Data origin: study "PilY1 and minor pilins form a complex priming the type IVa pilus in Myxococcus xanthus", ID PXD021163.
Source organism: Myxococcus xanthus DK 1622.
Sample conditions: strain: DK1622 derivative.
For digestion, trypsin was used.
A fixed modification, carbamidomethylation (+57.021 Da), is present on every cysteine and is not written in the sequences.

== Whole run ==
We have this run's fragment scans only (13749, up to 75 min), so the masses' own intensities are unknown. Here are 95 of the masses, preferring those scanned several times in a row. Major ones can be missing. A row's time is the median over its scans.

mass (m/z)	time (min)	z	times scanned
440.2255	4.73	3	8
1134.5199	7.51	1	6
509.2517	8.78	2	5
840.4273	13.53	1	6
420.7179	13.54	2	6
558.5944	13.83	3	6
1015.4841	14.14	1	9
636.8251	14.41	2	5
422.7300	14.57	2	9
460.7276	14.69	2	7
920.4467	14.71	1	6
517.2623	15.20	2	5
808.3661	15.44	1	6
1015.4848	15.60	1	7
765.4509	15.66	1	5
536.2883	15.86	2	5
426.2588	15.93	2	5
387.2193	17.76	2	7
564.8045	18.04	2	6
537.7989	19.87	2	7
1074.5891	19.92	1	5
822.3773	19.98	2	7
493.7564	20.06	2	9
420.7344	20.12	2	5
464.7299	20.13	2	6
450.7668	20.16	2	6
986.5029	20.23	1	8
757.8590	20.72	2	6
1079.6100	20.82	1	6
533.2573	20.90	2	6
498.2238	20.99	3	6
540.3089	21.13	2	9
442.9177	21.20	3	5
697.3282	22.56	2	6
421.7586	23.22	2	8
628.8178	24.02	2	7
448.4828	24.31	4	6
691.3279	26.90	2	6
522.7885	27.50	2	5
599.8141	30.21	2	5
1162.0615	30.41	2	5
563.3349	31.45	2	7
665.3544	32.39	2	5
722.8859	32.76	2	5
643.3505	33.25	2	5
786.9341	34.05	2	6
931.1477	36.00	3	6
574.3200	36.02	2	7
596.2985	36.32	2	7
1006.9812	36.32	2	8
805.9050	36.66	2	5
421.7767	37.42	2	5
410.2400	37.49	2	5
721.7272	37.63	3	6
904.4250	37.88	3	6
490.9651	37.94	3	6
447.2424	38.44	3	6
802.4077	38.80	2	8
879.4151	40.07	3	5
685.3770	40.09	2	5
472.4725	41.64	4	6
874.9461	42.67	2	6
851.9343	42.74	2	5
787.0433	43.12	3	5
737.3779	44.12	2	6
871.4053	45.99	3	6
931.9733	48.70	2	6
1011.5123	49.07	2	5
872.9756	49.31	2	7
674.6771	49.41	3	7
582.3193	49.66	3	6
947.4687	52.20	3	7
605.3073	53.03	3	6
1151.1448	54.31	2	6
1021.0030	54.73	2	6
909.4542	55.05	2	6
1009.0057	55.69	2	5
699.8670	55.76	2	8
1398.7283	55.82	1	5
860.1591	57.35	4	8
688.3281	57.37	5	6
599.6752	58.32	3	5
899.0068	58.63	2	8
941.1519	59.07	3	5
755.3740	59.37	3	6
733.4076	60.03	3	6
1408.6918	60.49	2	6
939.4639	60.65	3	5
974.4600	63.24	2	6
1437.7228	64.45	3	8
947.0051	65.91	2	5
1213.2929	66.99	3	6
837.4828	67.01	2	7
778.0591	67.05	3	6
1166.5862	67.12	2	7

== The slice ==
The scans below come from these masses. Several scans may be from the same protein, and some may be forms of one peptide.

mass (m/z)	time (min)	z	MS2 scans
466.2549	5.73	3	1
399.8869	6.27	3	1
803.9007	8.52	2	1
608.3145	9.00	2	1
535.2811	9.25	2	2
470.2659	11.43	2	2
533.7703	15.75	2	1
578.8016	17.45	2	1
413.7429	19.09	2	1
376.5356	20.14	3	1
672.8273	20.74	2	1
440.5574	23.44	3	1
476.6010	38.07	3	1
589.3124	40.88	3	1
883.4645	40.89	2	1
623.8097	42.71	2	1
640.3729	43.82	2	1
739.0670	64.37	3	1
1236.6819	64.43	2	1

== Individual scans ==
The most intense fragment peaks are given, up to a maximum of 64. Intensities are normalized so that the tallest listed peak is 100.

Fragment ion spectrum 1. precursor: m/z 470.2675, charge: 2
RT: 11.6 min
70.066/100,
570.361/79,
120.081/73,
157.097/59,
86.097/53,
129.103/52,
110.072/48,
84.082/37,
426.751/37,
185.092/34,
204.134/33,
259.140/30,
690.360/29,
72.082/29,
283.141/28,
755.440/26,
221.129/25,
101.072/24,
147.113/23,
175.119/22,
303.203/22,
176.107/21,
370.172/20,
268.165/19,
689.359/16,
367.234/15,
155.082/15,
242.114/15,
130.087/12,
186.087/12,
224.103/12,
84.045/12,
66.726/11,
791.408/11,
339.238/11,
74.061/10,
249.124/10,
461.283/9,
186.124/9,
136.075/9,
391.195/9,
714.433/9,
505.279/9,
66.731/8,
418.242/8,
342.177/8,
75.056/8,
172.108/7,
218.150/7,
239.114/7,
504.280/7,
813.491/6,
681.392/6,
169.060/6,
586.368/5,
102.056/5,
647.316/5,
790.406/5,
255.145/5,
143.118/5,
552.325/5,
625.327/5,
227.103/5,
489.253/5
Sequence: SPGQPGLVGK (near certain, 99%)
Protein: TonB dependent receptor (MXAN_6716, Q1CXP0)
Peak identities: 70.066 = Imm-P, 570.361 = y6+, 157.097 = a2+, 86.097 = Imm-L/I, 129.103 = y1-H2O+, 84.082 = Imm-K-NH3, 426.751 = y9++, 185.092 = b2+, 204.134 = y2+, 72.082 = Imm-V, 283.141 = internal-PGQ, 755.440 = y8+, 101.072 = Imm-Q, 147.113 = y1+, 303.203 = y3+, 370.172 = b4+, 268.165 = internal-PGL, 367.234 = internal-PGLV, 155.082 = internal-PG, 242.114 = b3+, 130.087 = y1-NH3+, 186.087 = internal-GQ, 224.103 = b3-H2O+, 84.045 = Imm-Q-NH3, 186.124 = y2-H2O+, 342.177 = a4+, 681.392 = y7-NH3+

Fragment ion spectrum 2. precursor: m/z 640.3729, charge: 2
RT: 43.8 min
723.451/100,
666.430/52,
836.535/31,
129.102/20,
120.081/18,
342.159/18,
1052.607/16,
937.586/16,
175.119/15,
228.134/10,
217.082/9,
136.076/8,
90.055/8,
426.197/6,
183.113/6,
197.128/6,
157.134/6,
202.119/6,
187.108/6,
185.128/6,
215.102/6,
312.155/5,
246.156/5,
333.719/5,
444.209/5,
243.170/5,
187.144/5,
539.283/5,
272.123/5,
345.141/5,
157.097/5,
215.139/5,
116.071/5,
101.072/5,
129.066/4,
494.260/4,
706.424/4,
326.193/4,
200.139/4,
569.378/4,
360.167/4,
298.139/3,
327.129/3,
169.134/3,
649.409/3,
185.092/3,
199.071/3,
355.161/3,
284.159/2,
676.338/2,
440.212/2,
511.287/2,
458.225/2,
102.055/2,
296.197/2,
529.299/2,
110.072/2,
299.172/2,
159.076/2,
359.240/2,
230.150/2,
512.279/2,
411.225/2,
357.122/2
Sequence: AGVDTLGPPLLAR (near certain, 99%)
Protein: TonB dependent receptor (MXAN_6716, Q1CXP0)
Peak identities: 723.451 = y7+, 666.430 = y6+, 836.535 = y8+, 129.102 = internal-GV-CO, 1052.607 = y10+, 937.586 = y9+, 175.119 = y1+, 228.134 = b3+, 217.082 = internal-DT, 426.197 = b5-H2O+, 197.128 = internal-TL-H2O, 157.134 = internal-LA-CO, 187.108 = internal-VD-CO, 185.128 = internal-LA, 215.102 = internal-VD, 246.156 = y2+, 333.719 = y6++, 444.209 = b5+, 187.144 = internal-TL-CO, 539.283 = b6-H2O+, 272.123 = internal-GVD, 157.097 = internal-GV, 215.139 = internal-TL, 101.072 = a2+, 129.066 = b2+, 706.424 = y7-NH3+, 200.139 = a3+, 569.378 = y5+, 649.409 = y6-NH3+, 199.071 = internal-DT-H2O, 359.240 = y3+

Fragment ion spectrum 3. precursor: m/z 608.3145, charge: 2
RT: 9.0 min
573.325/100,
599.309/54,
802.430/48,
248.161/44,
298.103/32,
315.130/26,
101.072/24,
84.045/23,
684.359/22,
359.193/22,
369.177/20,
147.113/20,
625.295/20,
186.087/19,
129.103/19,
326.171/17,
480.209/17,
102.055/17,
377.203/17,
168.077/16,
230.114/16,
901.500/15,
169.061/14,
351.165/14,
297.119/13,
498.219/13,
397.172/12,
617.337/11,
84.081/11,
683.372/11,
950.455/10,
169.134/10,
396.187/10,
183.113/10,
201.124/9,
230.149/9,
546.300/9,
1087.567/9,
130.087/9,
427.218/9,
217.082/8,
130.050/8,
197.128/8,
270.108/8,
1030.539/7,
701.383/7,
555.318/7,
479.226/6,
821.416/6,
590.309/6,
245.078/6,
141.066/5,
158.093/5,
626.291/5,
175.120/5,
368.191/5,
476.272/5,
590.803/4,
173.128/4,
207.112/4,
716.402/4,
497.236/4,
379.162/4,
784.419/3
Sequence: QGEVTQPVETK (near certain, 99%)
Protein: Periplasmic chaperone PpiD (MXAN_2644, Q1D910)
Peak identities: 573.325 = y5+, 599.309 = precursor-H2O++, 802.430 = y7+, 248.161 = y2+, 298.103 = b3-NH3+, 315.130 = b3+, 101.072 = a1+, 84.045 = Imm-E-H2O, 684.359 = y6-NH3+, 359.193 = y3-H2O+, 147.113 = y1+, 625.295 = b6-H2O+, 186.087 = b2+, 129.103 = y1-H2O+, 326.171 = internal-PVE, 102.055 = Imm-E, 377.203 = y3+, 168.077 = b2-H2O+, 230.114 = internal-TQ, 901.500 = y8+, 169.061 = b2-NH3+, 297.119 = b3-H2O+, 498.219 = b5-NH3+, 397.172 = b4-NH3+, 84.081 = Imm-K-NH3, 683.372 = y6-H2O+, 950.455 = b9-H2O+, 169.134 = internal-PV-CO, 396.187 = b4-H2O+, 183.113 = internal-VT-H2O, 201.124 = internal-VT, 230.149 = y2-H2O+, 1087.567 = y10+, 130.087 = y1-NH3+, 427.218 = internal-PVET, 197.128 = internal-PV, 1030.539 = y9+, 701.383 = y6+, 555.318 = y5-H2O+, 821.416 = b8-H2O+, 158.093 = a2+, 476.272 = y4+, 173.128 = internal-VT-CO, 497.236 = b5-H2O+, 784.419 = y7-H2O+

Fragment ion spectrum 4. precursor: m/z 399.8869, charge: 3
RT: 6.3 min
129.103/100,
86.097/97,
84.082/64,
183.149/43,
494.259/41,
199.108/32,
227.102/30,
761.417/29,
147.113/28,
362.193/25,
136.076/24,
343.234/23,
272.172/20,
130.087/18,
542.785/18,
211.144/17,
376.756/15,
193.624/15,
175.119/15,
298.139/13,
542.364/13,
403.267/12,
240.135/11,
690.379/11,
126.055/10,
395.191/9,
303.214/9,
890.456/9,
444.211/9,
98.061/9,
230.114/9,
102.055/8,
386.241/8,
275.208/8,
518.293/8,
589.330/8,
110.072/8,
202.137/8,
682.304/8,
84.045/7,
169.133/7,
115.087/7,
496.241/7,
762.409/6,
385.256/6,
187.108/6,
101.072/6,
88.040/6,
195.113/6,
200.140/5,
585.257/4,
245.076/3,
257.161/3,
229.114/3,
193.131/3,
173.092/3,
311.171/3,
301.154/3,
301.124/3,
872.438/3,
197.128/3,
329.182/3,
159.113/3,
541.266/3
Sequence: LPPEATADQKK (near certain, 99%)
Protein: Periplasmic chaperone PpiD (MXAN_2644, Q1D910)
Peak identities: 129.103 = y1-H2O+, 86.097 = Imm-L/I, 84.082 = Imm-K-NH3, 183.149 = a2+, 494.259 = y9++, 199.108 = internal-PE-CO, 227.102 = internal-PE, 761.417 = y7+, 147.113 = y1+, 362.193 = y10+++, 130.087 = y1-NH3+, 542.785 = y10++, 211.144 = b2+, 193.624 = y3-NH3++, 298.139 = internal-PEA, 403.267 = y3+, 690.379 = y6+, 395.191 = internal-PPEA, 890.456 = y8+, 102.055 = Imm-E, 386.241 = y3-NH3+, 275.208 = y2+, 518.293 = y4+, 589.330 = y5+, 202.137 = y3++, 84.045 = Imm-E-H2O, 496.241 = internal-PPEAT, 385.256 = y3-H2O+, 101.072 = Imm-Q, 88.040 = Imm-D, 195.113 = internal-PP, 257.161 = internal-QK, 193.131 = b2-H2O+, 173.092 = internal-AT

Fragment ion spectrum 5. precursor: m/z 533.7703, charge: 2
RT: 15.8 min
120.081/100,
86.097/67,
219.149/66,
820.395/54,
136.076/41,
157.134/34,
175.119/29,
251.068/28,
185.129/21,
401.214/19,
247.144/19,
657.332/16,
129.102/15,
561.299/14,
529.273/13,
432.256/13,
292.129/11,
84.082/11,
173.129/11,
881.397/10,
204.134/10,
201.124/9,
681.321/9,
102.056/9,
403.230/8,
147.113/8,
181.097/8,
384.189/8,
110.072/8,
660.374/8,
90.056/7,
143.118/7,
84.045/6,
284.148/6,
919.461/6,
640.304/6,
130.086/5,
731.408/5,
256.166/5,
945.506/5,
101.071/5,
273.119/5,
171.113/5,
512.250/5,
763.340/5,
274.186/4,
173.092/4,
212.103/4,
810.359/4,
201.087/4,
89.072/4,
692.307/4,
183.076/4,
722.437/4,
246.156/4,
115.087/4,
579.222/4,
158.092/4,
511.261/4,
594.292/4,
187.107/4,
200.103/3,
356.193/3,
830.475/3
Sequence: FVYQQPER (near certain, 99%)
Protein: Periplasmic chaperone PpiD (MXAN_2644, Q1D910)
Peak identities: 120.081 = Imm-F, 219.149 = a2+, 820.395 = y6+, 136.076 = Imm-Y, 175.119 = y1+, 401.214 = y3+, 247.144 = b2+, 657.332 = y5+, 529.273 = y4+, 292.129 = internal-YQ, 102.056 = Imm-E, 384.189 = y3-NH3+, 84.045 = Imm-E-H2O, 919.461 = y7+, 640.304 = y5-NH3+, 101.071 = Imm-Q, 512.250 = y4-NH3+, 158.092 = y1-NH3+, 511.261 = y4-H2O+
Probably mixed in: ALAESGGDFAK, charge 2, m/z 533.26; its peaks: 147.113 = y1+, 185.129 = b2+, 256.166 = b3+, 594.292 = y6+, 681.321 = y7+, 810.359 = y8+, 881.397 = y9+

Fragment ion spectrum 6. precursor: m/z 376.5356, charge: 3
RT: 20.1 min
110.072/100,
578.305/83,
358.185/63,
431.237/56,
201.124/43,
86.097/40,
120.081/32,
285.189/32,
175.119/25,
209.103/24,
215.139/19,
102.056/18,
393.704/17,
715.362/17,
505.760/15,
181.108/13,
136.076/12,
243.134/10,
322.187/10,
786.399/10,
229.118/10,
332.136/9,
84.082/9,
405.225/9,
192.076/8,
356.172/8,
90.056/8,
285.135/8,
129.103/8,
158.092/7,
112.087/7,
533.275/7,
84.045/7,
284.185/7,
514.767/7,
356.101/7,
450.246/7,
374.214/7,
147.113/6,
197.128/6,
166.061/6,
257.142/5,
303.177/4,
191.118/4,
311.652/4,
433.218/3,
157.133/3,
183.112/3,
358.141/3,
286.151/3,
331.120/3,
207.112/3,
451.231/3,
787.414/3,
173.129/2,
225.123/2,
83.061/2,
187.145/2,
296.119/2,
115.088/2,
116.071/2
Sequence: VELAHFGAGAR (near certain, 99%)
Protein: TonB dependent receptor (MXAN_6716, Q1CXP0)
Peak identities: 110.072 = Imm-H, 578.305 = y6+, 358.185 = y7++, 431.237 = y5+, 201.124 = a2+, 86.097 = Imm-L/I, 120.081 = Imm-F, 175.119 = y1+, 209.103 = internal-AH, 215.139 = internal-EL-CO, 102.056 = Imm-E, 393.704 = y8++, 715.362 = y7+, 505.760 = y10-H2O++, 181.108 = internal-AH-CO, 243.134 = internal-EL, 322.187 = internal-LAH, 786.399 = y8+, 229.118 = b2+, 356.172 = internal-AHF, 285.135 = internal-HF, 158.092 = y1-NH3+, 112.087 = Imm-R-NH3, 84.045 = Imm-E-H2O, 514.767 = y10++, 450.246 = y9++, 374.214 = y4+, 257.142 = internal-HF-CO, 303.177 = y3+, 286.151 = y3-NH3+, 451.231 = internal-ELAH, 225.123 = internal-EL-H2O

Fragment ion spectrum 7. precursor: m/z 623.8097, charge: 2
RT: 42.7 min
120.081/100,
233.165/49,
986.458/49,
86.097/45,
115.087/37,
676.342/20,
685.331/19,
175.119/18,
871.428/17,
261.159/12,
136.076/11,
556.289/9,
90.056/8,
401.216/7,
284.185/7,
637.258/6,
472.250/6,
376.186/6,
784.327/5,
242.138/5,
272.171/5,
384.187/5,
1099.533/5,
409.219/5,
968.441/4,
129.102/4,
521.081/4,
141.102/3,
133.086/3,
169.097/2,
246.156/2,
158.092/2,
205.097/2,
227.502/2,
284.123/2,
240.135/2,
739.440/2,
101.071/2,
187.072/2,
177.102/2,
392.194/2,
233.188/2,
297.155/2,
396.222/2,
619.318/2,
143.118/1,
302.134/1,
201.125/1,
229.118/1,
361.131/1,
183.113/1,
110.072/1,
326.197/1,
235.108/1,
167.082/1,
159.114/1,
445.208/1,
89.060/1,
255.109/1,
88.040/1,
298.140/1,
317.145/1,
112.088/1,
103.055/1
Sequence: FLDSVEFYAR (near certain, 99%)
Protein: Lipoprotein (MXAN_1243, Q1DCX1)
Peak identities: 120.081 = Imm-F, 233.165 = a2+, 986.458 = y8+, 86.097 = Imm-L/I, 685.331 = y5+, 175.119 = y1+, 871.428 = y7+, 261.159 = b2+, 136.076 = Imm-Y, 556.289 = y4+, 376.186 = b3+, 384.187 = y6-NH3++, 1099.533 = y9+, 409.219 = y3+, 968.441 = y8-H2O+, 246.156 = y2+, 158.092 = y1-NH3+, 284.123 = internal-DSV-H2O, 392.194 = y3-NH3+, 302.134 = internal-DSV, 201.125 = internal-LD-CO, 229.118 = internal-LD, 235.108 = internal-YA, 445.208 = b4-H2O+, 88.040 = Imm-D, 112.088 = Imm-R-NH3

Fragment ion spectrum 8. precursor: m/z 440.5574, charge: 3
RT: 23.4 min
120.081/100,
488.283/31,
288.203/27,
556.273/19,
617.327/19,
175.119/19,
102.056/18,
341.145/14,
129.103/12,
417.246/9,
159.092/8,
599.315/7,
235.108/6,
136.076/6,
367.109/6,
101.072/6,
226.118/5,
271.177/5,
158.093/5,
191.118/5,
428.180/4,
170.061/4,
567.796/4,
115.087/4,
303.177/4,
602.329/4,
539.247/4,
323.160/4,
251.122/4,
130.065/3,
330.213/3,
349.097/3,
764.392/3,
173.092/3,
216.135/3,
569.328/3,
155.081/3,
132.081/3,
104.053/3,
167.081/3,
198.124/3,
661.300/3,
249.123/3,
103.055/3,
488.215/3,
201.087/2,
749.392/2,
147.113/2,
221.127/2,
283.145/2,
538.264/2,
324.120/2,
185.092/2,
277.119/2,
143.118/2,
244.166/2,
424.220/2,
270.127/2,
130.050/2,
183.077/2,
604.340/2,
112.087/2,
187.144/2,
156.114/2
Sequence: KSPQDFEAELR (near certain, 99%)
Protein: Periplasmic chaperone PpiD (MXAN_2644, Q1D910)
Peak identities: 120.081 = Imm-F, 488.283 = y4+, 288.203 = y2+, 556.273 = b5+, 617.327 = y5+, 175.119 = y1+, 102.056 = Imm-E, 341.145 = internal-PQD, 417.246 = y3+, 599.315 = y5-H2O+, 101.072 = Imm-Q, 226.118 = internal-PQ, 271.177 = y2-NH3+, 158.093 = y1-NH3+, 428.180 = internal-SPQD, 539.247 = b5-NH3+, 764.392 = y6+, 173.092 = internal-EA-CO, 216.135 = b2+, 167.081 = internal-SP-H2O, 198.124 = b2-H2O+, 249.123 = internal-FE-CO, 488.215 = internal-PQDF, 201.087 = internal-EA, 221.127 = b4++, 538.264 = b5-H2O+, 185.092 = internal-SP, 277.119 = internal-FE, 424.220 = b4-NH3+, 270.127 = b5-NH3++, 183.077 = internal-EA-H2O, 112.087 = Imm-R-NH3

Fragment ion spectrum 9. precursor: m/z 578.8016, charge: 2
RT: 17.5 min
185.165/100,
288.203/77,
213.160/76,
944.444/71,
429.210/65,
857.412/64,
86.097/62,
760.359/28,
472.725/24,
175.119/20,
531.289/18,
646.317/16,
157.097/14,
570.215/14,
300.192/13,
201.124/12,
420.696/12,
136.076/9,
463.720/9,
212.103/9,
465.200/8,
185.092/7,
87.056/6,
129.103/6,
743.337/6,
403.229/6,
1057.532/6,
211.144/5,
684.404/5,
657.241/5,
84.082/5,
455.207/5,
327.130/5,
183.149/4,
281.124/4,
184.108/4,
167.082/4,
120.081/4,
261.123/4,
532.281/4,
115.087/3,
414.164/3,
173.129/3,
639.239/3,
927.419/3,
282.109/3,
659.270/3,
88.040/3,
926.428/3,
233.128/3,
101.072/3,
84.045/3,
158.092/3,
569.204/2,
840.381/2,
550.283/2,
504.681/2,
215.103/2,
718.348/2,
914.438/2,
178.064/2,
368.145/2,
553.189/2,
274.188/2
Sequence: VLSPNDQDLR (near certain, 99%)
Protein: Lipoprotein (MXAN_1243, Q1DCX1)
Peak identities: 185.165 = a2+, 288.203 = y2+, 213.160 = b2+, 944.444 = y8+, 429.210 = y7++, 857.412 = y7+, 86.097 = Imm-L/I, 760.359 = y6+, 472.725 = y8++, 175.119 = y1+, 531.289 = y4+, 646.317 = y5+, 157.097 = internal-SP-CO, 570.215 = internal-PNDQD, 300.192 = b3+, 201.124 = internal-LS, 420.696 = y7-NH3++, 463.720 = y8-H2O++, 212.103 = internal-PN, 185.092 = internal-SP, 87.056 = Imm-N, 743.337 = y6-NH3+, 403.229 = y3+, 1057.532 = y9+, 327.130 = internal-PND, 184.108 = internal-PN-CO, 167.082 = internal-SP-H2O, 414.164 = internal-SPND, 173.129 = internal-LS-CO, 927.419 = y8-NH3+, 88.040 = Imm-D, 926.428 = y8-H2O+, 101.072 = Imm-Q, 84.045 = Imm-Q-NH3, 158.092 = y1-NH3+, 840.381 = y7-NH3+

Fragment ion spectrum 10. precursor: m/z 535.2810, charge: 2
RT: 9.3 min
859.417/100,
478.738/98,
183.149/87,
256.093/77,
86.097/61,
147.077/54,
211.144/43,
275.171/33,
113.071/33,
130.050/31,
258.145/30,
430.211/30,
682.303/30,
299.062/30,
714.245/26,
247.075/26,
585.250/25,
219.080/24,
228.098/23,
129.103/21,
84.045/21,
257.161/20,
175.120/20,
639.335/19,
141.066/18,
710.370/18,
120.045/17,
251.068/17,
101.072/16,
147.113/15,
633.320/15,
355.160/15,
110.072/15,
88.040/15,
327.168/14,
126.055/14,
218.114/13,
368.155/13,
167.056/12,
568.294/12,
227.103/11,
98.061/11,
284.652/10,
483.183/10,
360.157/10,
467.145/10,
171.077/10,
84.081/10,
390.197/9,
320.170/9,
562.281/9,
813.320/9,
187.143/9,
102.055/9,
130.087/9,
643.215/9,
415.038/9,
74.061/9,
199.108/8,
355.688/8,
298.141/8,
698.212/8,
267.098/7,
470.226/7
Against scan 4, the neutral mass is about 128.09 Da lighter. Shared peaks include that scan's b2+ and y1+. Shifted by that mass, divided by the ion's charge: scan 4's y3+ to 275.171 (y2+ here), y4+ to 390.197 (y3+ here), y6+ to 562.281 (y5+ here), y7+ to 633.320 (y6+ here), y9++ to 430.211 (y8++ here).
Sequence: LPPEATADQK (near certain, 99%)
Protein: Periplasmic chaperone PpiD (MXAN_2644, Q1D910)
Peak identities: 859.417 = y8+, 478.738 = y9++, 183.149 = a2+, 86.097 = Imm-L/I, 211.144 = b2+, 275.171 = y2+, 258.145 = y2-NH3+, 430.211 = y8++, 585.250 = internal-PEATAD, 129.103 = y1-H2O+, 84.045 = Imm-E-H2O, 257.161 = y2-H2O+, 101.072 = Imm-Q, 147.113 = y1+, 633.320 = y6+, 88.040 = Imm-D, 84.081 = Imm-K-NH3, 390.197 = y3+, 562.281 = y5+, 102.055 = Imm-E, 130.087 = y1-NH3+, 74.061 = Imm-T, 298.141 = internal-PEA, 470.226 = y9-NH3++

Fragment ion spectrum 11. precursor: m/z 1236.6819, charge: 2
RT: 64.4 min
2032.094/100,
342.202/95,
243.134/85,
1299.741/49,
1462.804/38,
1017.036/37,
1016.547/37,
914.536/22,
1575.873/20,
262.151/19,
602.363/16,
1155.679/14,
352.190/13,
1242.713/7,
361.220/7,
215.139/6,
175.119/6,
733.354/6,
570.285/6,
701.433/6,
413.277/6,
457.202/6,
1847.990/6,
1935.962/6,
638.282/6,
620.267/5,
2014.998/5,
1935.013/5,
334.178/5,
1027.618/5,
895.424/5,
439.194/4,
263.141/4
Sequence: IEVVPSGGSALYGSGALGGVVQLVSR (near certain, 99%)
Protein: TonB dependent receptor (MXAN_6716, Q1CXP0)
Peak identities: 2032.094 = y22+, 342.202 = b3+, 243.134 = b2+, 1299.741 = y14+, 1462.804 = y15+, 1016.547 = y22++, 914.536 = y9+, 1575.873 = y16+, 262.151 = y2+, 602.363 = y5+, 1155.679 = y12+, 1242.713 = y13+, 361.220 = y3+, 215.139 = a2+, 175.119 = y1+, 701.433 = y6+, 457.202 = internal-PSGGSA, 1847.990 = y20+, 1935.013 = y21+, 334.178 = internal-LYG, 1027.618 = y10+

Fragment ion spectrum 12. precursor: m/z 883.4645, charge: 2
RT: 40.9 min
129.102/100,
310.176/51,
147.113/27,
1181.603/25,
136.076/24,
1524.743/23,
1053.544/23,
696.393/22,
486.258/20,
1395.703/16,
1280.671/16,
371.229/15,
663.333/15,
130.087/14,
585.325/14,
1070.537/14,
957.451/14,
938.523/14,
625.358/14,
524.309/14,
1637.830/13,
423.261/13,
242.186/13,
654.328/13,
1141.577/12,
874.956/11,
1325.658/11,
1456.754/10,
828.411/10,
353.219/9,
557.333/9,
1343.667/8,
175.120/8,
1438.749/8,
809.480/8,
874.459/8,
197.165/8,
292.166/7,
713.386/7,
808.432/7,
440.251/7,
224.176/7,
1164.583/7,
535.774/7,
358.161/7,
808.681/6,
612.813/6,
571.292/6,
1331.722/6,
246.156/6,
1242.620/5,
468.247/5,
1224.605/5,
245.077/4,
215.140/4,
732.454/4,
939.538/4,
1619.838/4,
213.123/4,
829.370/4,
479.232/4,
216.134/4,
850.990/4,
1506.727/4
Sequence: KLEDVQDEIATTLYK (near certain, 99%)
Protein: Periplasmic chaperone PpiD (MXAN_2644, Q1D910)
Peak identities: 129.102 = y1-H2O+, 310.176 = y2+, 147.113 = y1+, 1181.603 = y10+, 136.076 = Imm-Y, 1524.743 = y13+, 1053.544 = y9+, 696.393 = y6+, 486.258 = b4+, 1395.703 = y12+, 1280.671 = y11+, 371.229 = b3+, 663.333 = b12-H2O++, 130.087 = y1-NH3+, 585.325 = b5+, 1070.537 = b9+, 957.451 = b8+, 938.523 = y8+, 625.358 = y5+, 524.309 = y4+, 1637.830 = y14+, 423.261 = y3+, 242.186 = b2+, 1141.577 = b10+, 874.956 = precursor-NH3++, 1325.658 = b12-H2O+, 1456.754 = b13+, 828.411 = b7+, 353.219 = b3-H2O+, 557.333 = a5+, 1343.667 = b12+, 1438.749 = b13-H2O+, 809.480 = y7+, 874.459 = precursor-H2O++, 292.166 = y2-H2O+, 713.386 = b6+, 224.176 = b2-H2O+, 1164.583 = y10-NH3+, 535.774 = b9++, 358.161 = internal-LED, 612.813 = b11-H2O++, 571.292 = b10++, 1242.620 = b11+, 468.247 = b4-H2O+, 1224.605 = b11-H2O+, 245.077 = internal-ED, 215.140 = internal-TL, 479.232 = b8++, 1506.727 = y13-H2O+

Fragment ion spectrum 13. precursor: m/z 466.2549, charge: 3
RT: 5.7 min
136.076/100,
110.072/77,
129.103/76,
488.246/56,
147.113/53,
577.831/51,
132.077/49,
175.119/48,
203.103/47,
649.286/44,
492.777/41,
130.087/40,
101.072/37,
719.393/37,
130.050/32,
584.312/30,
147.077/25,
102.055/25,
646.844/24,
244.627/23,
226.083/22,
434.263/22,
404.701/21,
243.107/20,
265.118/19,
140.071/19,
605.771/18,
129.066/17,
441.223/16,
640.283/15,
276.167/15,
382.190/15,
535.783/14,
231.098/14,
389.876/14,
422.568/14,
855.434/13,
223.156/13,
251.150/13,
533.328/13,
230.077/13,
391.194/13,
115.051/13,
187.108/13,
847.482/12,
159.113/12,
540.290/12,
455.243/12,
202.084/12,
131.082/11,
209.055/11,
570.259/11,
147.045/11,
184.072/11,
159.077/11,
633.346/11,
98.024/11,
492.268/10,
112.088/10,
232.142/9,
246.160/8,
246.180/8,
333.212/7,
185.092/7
Sequence: NQGIHKGEVTSVK (near certain, 99%)
Protein: Lipoprotein (MXAN_1243, Q1DCX1)
Peak identities: 110.072 = Imm-H, 129.103 = y1-H2O+, 147.113 = y1+, 577.831 = y11++, 492.777 = y9++, 130.087 = y1-NH3+, 101.072 = Imm-Q, 719.393 = y7+, 102.055 = Imm-E, 226.083 = b2-NH3+, 434.263 = y4+, 243.107 = b2+, 533.328 = y5+, 847.482 = y8+, 633.346 = y12-NH3++, 246.180 = y2+, 333.212 = y3+

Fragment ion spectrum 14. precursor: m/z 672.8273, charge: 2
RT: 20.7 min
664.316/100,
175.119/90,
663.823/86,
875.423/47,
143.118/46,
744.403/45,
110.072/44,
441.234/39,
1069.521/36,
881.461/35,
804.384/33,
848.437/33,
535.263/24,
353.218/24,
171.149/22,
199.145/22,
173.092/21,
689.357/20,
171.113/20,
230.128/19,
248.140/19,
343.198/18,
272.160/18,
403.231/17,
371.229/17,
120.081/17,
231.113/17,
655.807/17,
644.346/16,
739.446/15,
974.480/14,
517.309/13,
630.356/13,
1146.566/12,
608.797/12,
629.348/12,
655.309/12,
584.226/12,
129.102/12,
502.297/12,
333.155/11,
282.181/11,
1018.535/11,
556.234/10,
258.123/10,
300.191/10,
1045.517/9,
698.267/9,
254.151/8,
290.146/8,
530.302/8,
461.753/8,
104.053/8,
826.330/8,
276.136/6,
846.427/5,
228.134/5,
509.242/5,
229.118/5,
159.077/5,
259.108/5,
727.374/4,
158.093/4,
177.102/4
Sequence: QFGMHNQVLDR (near certain, 99%)
Protein: Periplasmic chaperone PpiD (MXAN_2644, Q1D910)
Peak identities: 664.316 = precursor-NH3++, 175.119 = y1+, 663.823 = precursor-H2O++, 744.403 = y6+, 110.072 = Imm-H, 441.234 = y7++, 1069.521 = y9+, 881.461 = y7+, 535.263 = y9++, 248.140 = a2+, 403.231 = y3+, 120.081 = Imm-F, 630.356 = y5+, 608.797 = y10++, 584.226 = b5-NH3+, 502.297 = y4+, 333.155 = b3+, 258.123 = b2-H2O+, 698.267 = b6-NH3+, 290.146 = y2+, 104.053 = Imm-M, 826.330 = b7-NH3+, 276.136 = b2+, 228.134 = internal-QV, 229.118 = internal-LD, 259.108 = b2-NH3+, 727.374 = y6-NH3+, 158.093 = y1-NH3+

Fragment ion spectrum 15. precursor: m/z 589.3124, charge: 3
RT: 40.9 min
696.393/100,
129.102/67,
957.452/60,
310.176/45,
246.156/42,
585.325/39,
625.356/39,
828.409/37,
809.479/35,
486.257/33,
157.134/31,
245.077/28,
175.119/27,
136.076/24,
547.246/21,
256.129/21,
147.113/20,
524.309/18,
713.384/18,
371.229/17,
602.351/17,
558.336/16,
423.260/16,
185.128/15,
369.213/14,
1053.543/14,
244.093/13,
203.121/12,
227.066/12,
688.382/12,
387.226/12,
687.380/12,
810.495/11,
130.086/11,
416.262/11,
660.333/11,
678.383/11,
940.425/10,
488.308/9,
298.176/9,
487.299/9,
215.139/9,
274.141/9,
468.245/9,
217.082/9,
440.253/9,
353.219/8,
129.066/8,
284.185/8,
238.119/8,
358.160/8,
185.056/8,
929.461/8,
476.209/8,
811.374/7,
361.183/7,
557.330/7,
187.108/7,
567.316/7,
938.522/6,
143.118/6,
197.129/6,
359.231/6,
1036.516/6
Same neutral mass as scan 12, at another charge and at about the same time. The peaks in common include that scan's y2+, y3+, y4+, y5+, y6+, y7+, y8+ and y9+.
Sequence: KLEDVQDEIATTLYK (near certain, 99%)
Protein: Periplasmic chaperone PpiD (MXAN_2644, Q1D910)
Peak identities: 696.393 = y6+, 129.102 = y1-H2O+, 957.452 = b8+, 310.176 = y2+, 585.325 = b5+, 625.356 = y5+, 828.409 = b7+, 809.479 = y7+, 486.257 = b4+, 245.077 = internal-ED, 136.076 = Imm-Y, 256.129 = internal-ATT-H2O, 147.113 = y1+, 524.309 = y4+, 713.384 = b6+, 371.229 = b3+, 423.260 = y3+, 1053.543 = y9+, 244.093 = internal-QD, 227.066 = internal-ED-H2O, 387.226 = internal-IATT, 130.086 = y1-NH3+, 678.383 = y6-H2O+, 940.425 = b8-NH3+, 215.139 = internal-TL, 274.141 = internal-ATT, 468.245 = b4-H2O+, 217.082 = internal-ED-CO, 353.219 = b3-H2O+, 358.160 = internal-LED, 929.461 = a8+, 557.330 = a5+, 567.316 = b5-H2O+, 938.522 = y8+, 197.129 = internal-TL-H2O, 1036.516 = y9-NH3+
Probably mixed in: ALDYGHADLFLADDAR, charge 3, m/z 588.29; its peaks: 175.119 = y1+, 185.128 = b2+, 246.156 = y2+, 361.183 = y3+, 476.209 = y4+, 547.246 = y5+, 660.333 = y6+

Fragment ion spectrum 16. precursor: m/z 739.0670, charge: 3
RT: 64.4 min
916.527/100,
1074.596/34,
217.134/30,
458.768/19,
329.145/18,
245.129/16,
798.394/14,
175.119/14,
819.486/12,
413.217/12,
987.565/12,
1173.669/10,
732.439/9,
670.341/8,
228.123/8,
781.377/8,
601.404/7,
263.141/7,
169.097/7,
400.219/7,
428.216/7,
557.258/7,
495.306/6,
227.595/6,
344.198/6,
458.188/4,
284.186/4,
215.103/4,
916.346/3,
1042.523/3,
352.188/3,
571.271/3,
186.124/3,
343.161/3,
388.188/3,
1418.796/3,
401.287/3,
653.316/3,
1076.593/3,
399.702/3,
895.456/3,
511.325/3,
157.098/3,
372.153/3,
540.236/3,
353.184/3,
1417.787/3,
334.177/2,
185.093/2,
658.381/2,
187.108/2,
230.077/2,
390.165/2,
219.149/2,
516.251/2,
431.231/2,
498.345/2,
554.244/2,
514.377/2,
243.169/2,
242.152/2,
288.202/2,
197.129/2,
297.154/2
Sequence: VDNVELQPFVSAPSMSIIIR (near certain, 99%)
Protein: Lipoprotein (MXAN_1243, Q1DCX1)
Peak identities: 916.527 = y8+, 1074.596 = y10+, 217.134 = internal-PF-CO, 458.768 = y8++, 329.145 = b3+, 245.129 = internal-PF, 798.394 = b7+, 175.119 = y1+, 819.486 = y7+, 987.565 = y9+, 1173.669 = y11+, 732.439 = y6+, 670.341 = b6+, 781.377 = b7-NH3+, 601.404 = y5+, 169.097 = internal-AP, 400.219 = a4+, 428.216 = b4+, 557.258 = b5+, 344.198 = internal-PFV, 458.188 = internal-DNVE, 215.103 = b2+, 1042.523 = b9+, 343.161 = internal-NVE, 1418.796 = y13+ isotope, 401.287 = y3+, 653.316 = b6-NH3+, 895.456 = b8+, 157.098 = internal-PS-CO, 540.236 = b5-NH3+, 1417.787 = y13+, 334.177 = internal-FVS, 185.093 = internal-PS, 187.108 = a2+, 230.077 = internal-DN, 516.251 = internal-PSMSI, 431.231 = internal-PFVS, 514.377 = y4+, 242.152 = internal-LQ, 288.202 = y2+

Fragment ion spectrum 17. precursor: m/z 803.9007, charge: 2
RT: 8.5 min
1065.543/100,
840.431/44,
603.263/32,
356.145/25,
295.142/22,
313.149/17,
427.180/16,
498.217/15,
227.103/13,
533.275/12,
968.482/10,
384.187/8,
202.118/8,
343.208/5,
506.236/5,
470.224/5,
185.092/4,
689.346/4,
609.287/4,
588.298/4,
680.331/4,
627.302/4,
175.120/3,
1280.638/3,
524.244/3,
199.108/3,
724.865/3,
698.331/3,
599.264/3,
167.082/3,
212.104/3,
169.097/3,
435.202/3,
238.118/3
Sequence: ASAPSQPGAPASGGGAPAR (very likely, 90%)
Protein: Uncharacterized protein (MXAN_1353, Q1DCL3)
Peak identities: 1065.543 = y13+, 840.431 = y10+, 295.142 = internal-PSQ-H2O, 313.149 = internal-PSQ, 533.275 = y13++, 968.482 = y12+, 384.187 = internal-APSQ, 202.118 = a3+, 343.208 = y3+, 185.092 = internal-PS, 689.346 = y16++, 588.298 = y14-H2O++, 175.120 = y1+, 1280.638 = y15+, 524.244 = b6-H2O+, 724.865 = y17++, 167.082 = internal-PS-H2O, 212.104 = b3-H2O+, 169.097 = internal-AP

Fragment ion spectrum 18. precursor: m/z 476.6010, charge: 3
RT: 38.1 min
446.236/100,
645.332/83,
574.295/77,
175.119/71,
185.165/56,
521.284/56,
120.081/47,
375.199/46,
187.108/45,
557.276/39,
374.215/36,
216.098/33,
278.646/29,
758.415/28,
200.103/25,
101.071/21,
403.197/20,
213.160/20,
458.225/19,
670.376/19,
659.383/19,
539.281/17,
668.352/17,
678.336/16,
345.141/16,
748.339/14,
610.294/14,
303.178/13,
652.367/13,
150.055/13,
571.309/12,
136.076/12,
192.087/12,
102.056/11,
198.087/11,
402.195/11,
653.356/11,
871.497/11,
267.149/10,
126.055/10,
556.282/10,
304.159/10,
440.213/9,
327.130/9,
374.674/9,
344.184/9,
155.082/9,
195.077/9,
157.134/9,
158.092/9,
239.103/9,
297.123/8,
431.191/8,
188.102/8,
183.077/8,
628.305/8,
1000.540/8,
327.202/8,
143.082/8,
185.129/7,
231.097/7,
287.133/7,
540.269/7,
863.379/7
Sequence: LVNTELLAQAAER (near certain, 99%)
Protein: Periplasmic chaperone PpiD (MXAN_2644, Q1D910)
Peak identities: 446.236 = y4+, 645.332 = y6+, 574.295 = y5+, 175.119 = y1+, 185.165 = a2+, 375.199 = y3+, 216.098 = internal-NT, 278.646 = y5-H2O++, 758.415 = y7+, 200.103 = internal-AQ, 101.071 = Imm-Q, 213.160 = b2+, 458.225 = internal-NTEL, 670.376 = b6+, 539.281 = b5-H2O+, 345.141 = internal-NTE, 652.367 = b6-H2O+, 102.056 = Imm-E, 198.087 = internal-NT-H2O, 653.356 = b6-NH3+, 871.497 = y8+, 556.282 = y5-H2O+, 304.159 = y2+, 327.130 = internal-NTE-H2O, 344.184 = internal-TEL, 157.134 = internal-LA-CO, 158.092 = y1-NH3+, 188.102 = y3++, 628.305 = y6-NH3+, 1000.540 = y9+, 327.202 = b3+, 143.082 = internal-AA, 185.129 = internal-LA, 231.097 = internal-TE, 287.133 = y2-NH3+, 540.269 = b5-NH3+

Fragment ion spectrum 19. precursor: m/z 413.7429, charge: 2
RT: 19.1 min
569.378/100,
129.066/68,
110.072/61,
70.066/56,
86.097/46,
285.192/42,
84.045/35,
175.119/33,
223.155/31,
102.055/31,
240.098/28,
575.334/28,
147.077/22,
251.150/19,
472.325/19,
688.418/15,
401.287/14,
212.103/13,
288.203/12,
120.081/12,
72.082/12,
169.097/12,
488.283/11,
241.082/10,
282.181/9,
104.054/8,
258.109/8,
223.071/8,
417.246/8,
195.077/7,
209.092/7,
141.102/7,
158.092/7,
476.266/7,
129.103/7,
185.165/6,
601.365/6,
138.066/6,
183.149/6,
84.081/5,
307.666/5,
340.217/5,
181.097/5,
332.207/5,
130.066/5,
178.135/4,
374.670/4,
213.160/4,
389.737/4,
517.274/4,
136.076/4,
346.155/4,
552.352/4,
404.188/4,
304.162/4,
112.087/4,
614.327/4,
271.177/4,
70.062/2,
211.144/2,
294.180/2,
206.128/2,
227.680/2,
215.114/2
Sequence: EQPALLR (near certain, 99%)
Protein: Periplasmic chaperone PpiD (MXAN_2644, Q1D910)
Peak identities: 569.378 = y5+, 70.066 = Imm-P, 86.097 = Imm-L/I, 285.192 = y5++, 84.045 = Imm-E-H2O, 175.119 = y1+, 102.055 = a1+, 240.098 = b2-H2O+, 472.325 = y4+, 401.287 = y3+, 288.203 = y2+, 169.097 = internal-PA, 241.082 = b2-NH3+, 282.181 = internal-PAL, 258.109 = b2+, 141.102 = internal-PA-CO, 158.092 = y1-NH3+, 552.352 = y5-NH3+, 112.087 = Imm-R-NH3, 271.177 = y2-NH3+

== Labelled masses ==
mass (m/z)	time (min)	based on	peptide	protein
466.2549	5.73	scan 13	NQGIHKGEVTSVK	Lipoprotein (Q1DCX1)
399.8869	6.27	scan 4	LPPEATADQKK	Periplasmic chaperone PpiD (Q1D910)
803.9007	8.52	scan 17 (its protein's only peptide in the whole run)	ASAPSQPGAPASGGGAPAR	Uncharacterized protein (Q1DCL3) (rests on one peptide)
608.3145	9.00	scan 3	QGEVTQPVETK	Periplasmic chaperone PpiD (Q1D910)
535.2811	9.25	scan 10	LPPEATADQK	Periplasmic chaperone PpiD (Q1D910)
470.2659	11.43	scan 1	SPGQPGLVGK	TonB dependent receptor (Q1CXP0)
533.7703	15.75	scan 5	FVYQQPER	Periplasmic chaperone PpiD (Q1D910)
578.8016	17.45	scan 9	VLSPNDQDLR	Lipoprotein (Q1DCX1)
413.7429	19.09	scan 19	EQPALLR	Periplasmic chaperone PpiD (Q1D910)
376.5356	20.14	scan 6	VELAHFGAGAR	TonB dependent receptor (Q1CXP0)
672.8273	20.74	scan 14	QFGMHNQVLDR	Periplasmic chaperone PpiD (Q1D910)
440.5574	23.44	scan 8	KSPQDFEAELR	Periplasmic chaperone PpiD (Q1D910)
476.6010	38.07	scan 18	LVNTELLAQAAER	Periplasmic chaperone PpiD (Q1D910)
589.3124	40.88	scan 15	KLEDVQDEIATTLYK	Periplasmic chaperone PpiD (Q1D910)
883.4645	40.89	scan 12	KLEDVQDEIATTLYK	Periplasmic chaperone PpiD (Q1D910)
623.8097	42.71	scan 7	FLDSVEFYAR	Lipoprotein (Q1DCX1)
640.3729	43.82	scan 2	AGVDTLGPPLLAR	TonB dependent receptor (Q1CXP0)
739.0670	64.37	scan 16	VDNVELQPFVSAPSMSIIIR	Lipoprotein (Q1DCX1)
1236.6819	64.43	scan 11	IEVVPSGGSALYGSGALGGVVQLVSR	TonB dependent receptor (Q1CXP0)

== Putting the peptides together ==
- Scans 1, 2, 6 and 11: 4 peptides of TonB dependent receptor (MXAN_6716, Q1CXP0). These scans cover residues 211-236, 340-350, 650-659 and 740-752 of its 761 residues.
- Scans 3, 4, 5, 8, 10, 12, 14, 15, 18 and 19: 9 peptides of Periplasmic chaperone PpiD (MXAN_2644, Q1D910). These scans cover residues 86-109, 150-160, 238-245, 255-265, 325-335, 353-367 and 401-407 of its 524 residues.
- Scans 7, 9, 13 and 16: 4 peptides of Lipoprotein (MXAN_1243, Q1DCX1). These scans cover residues 77-89, 97-116 and 146-165 of its 190 residues.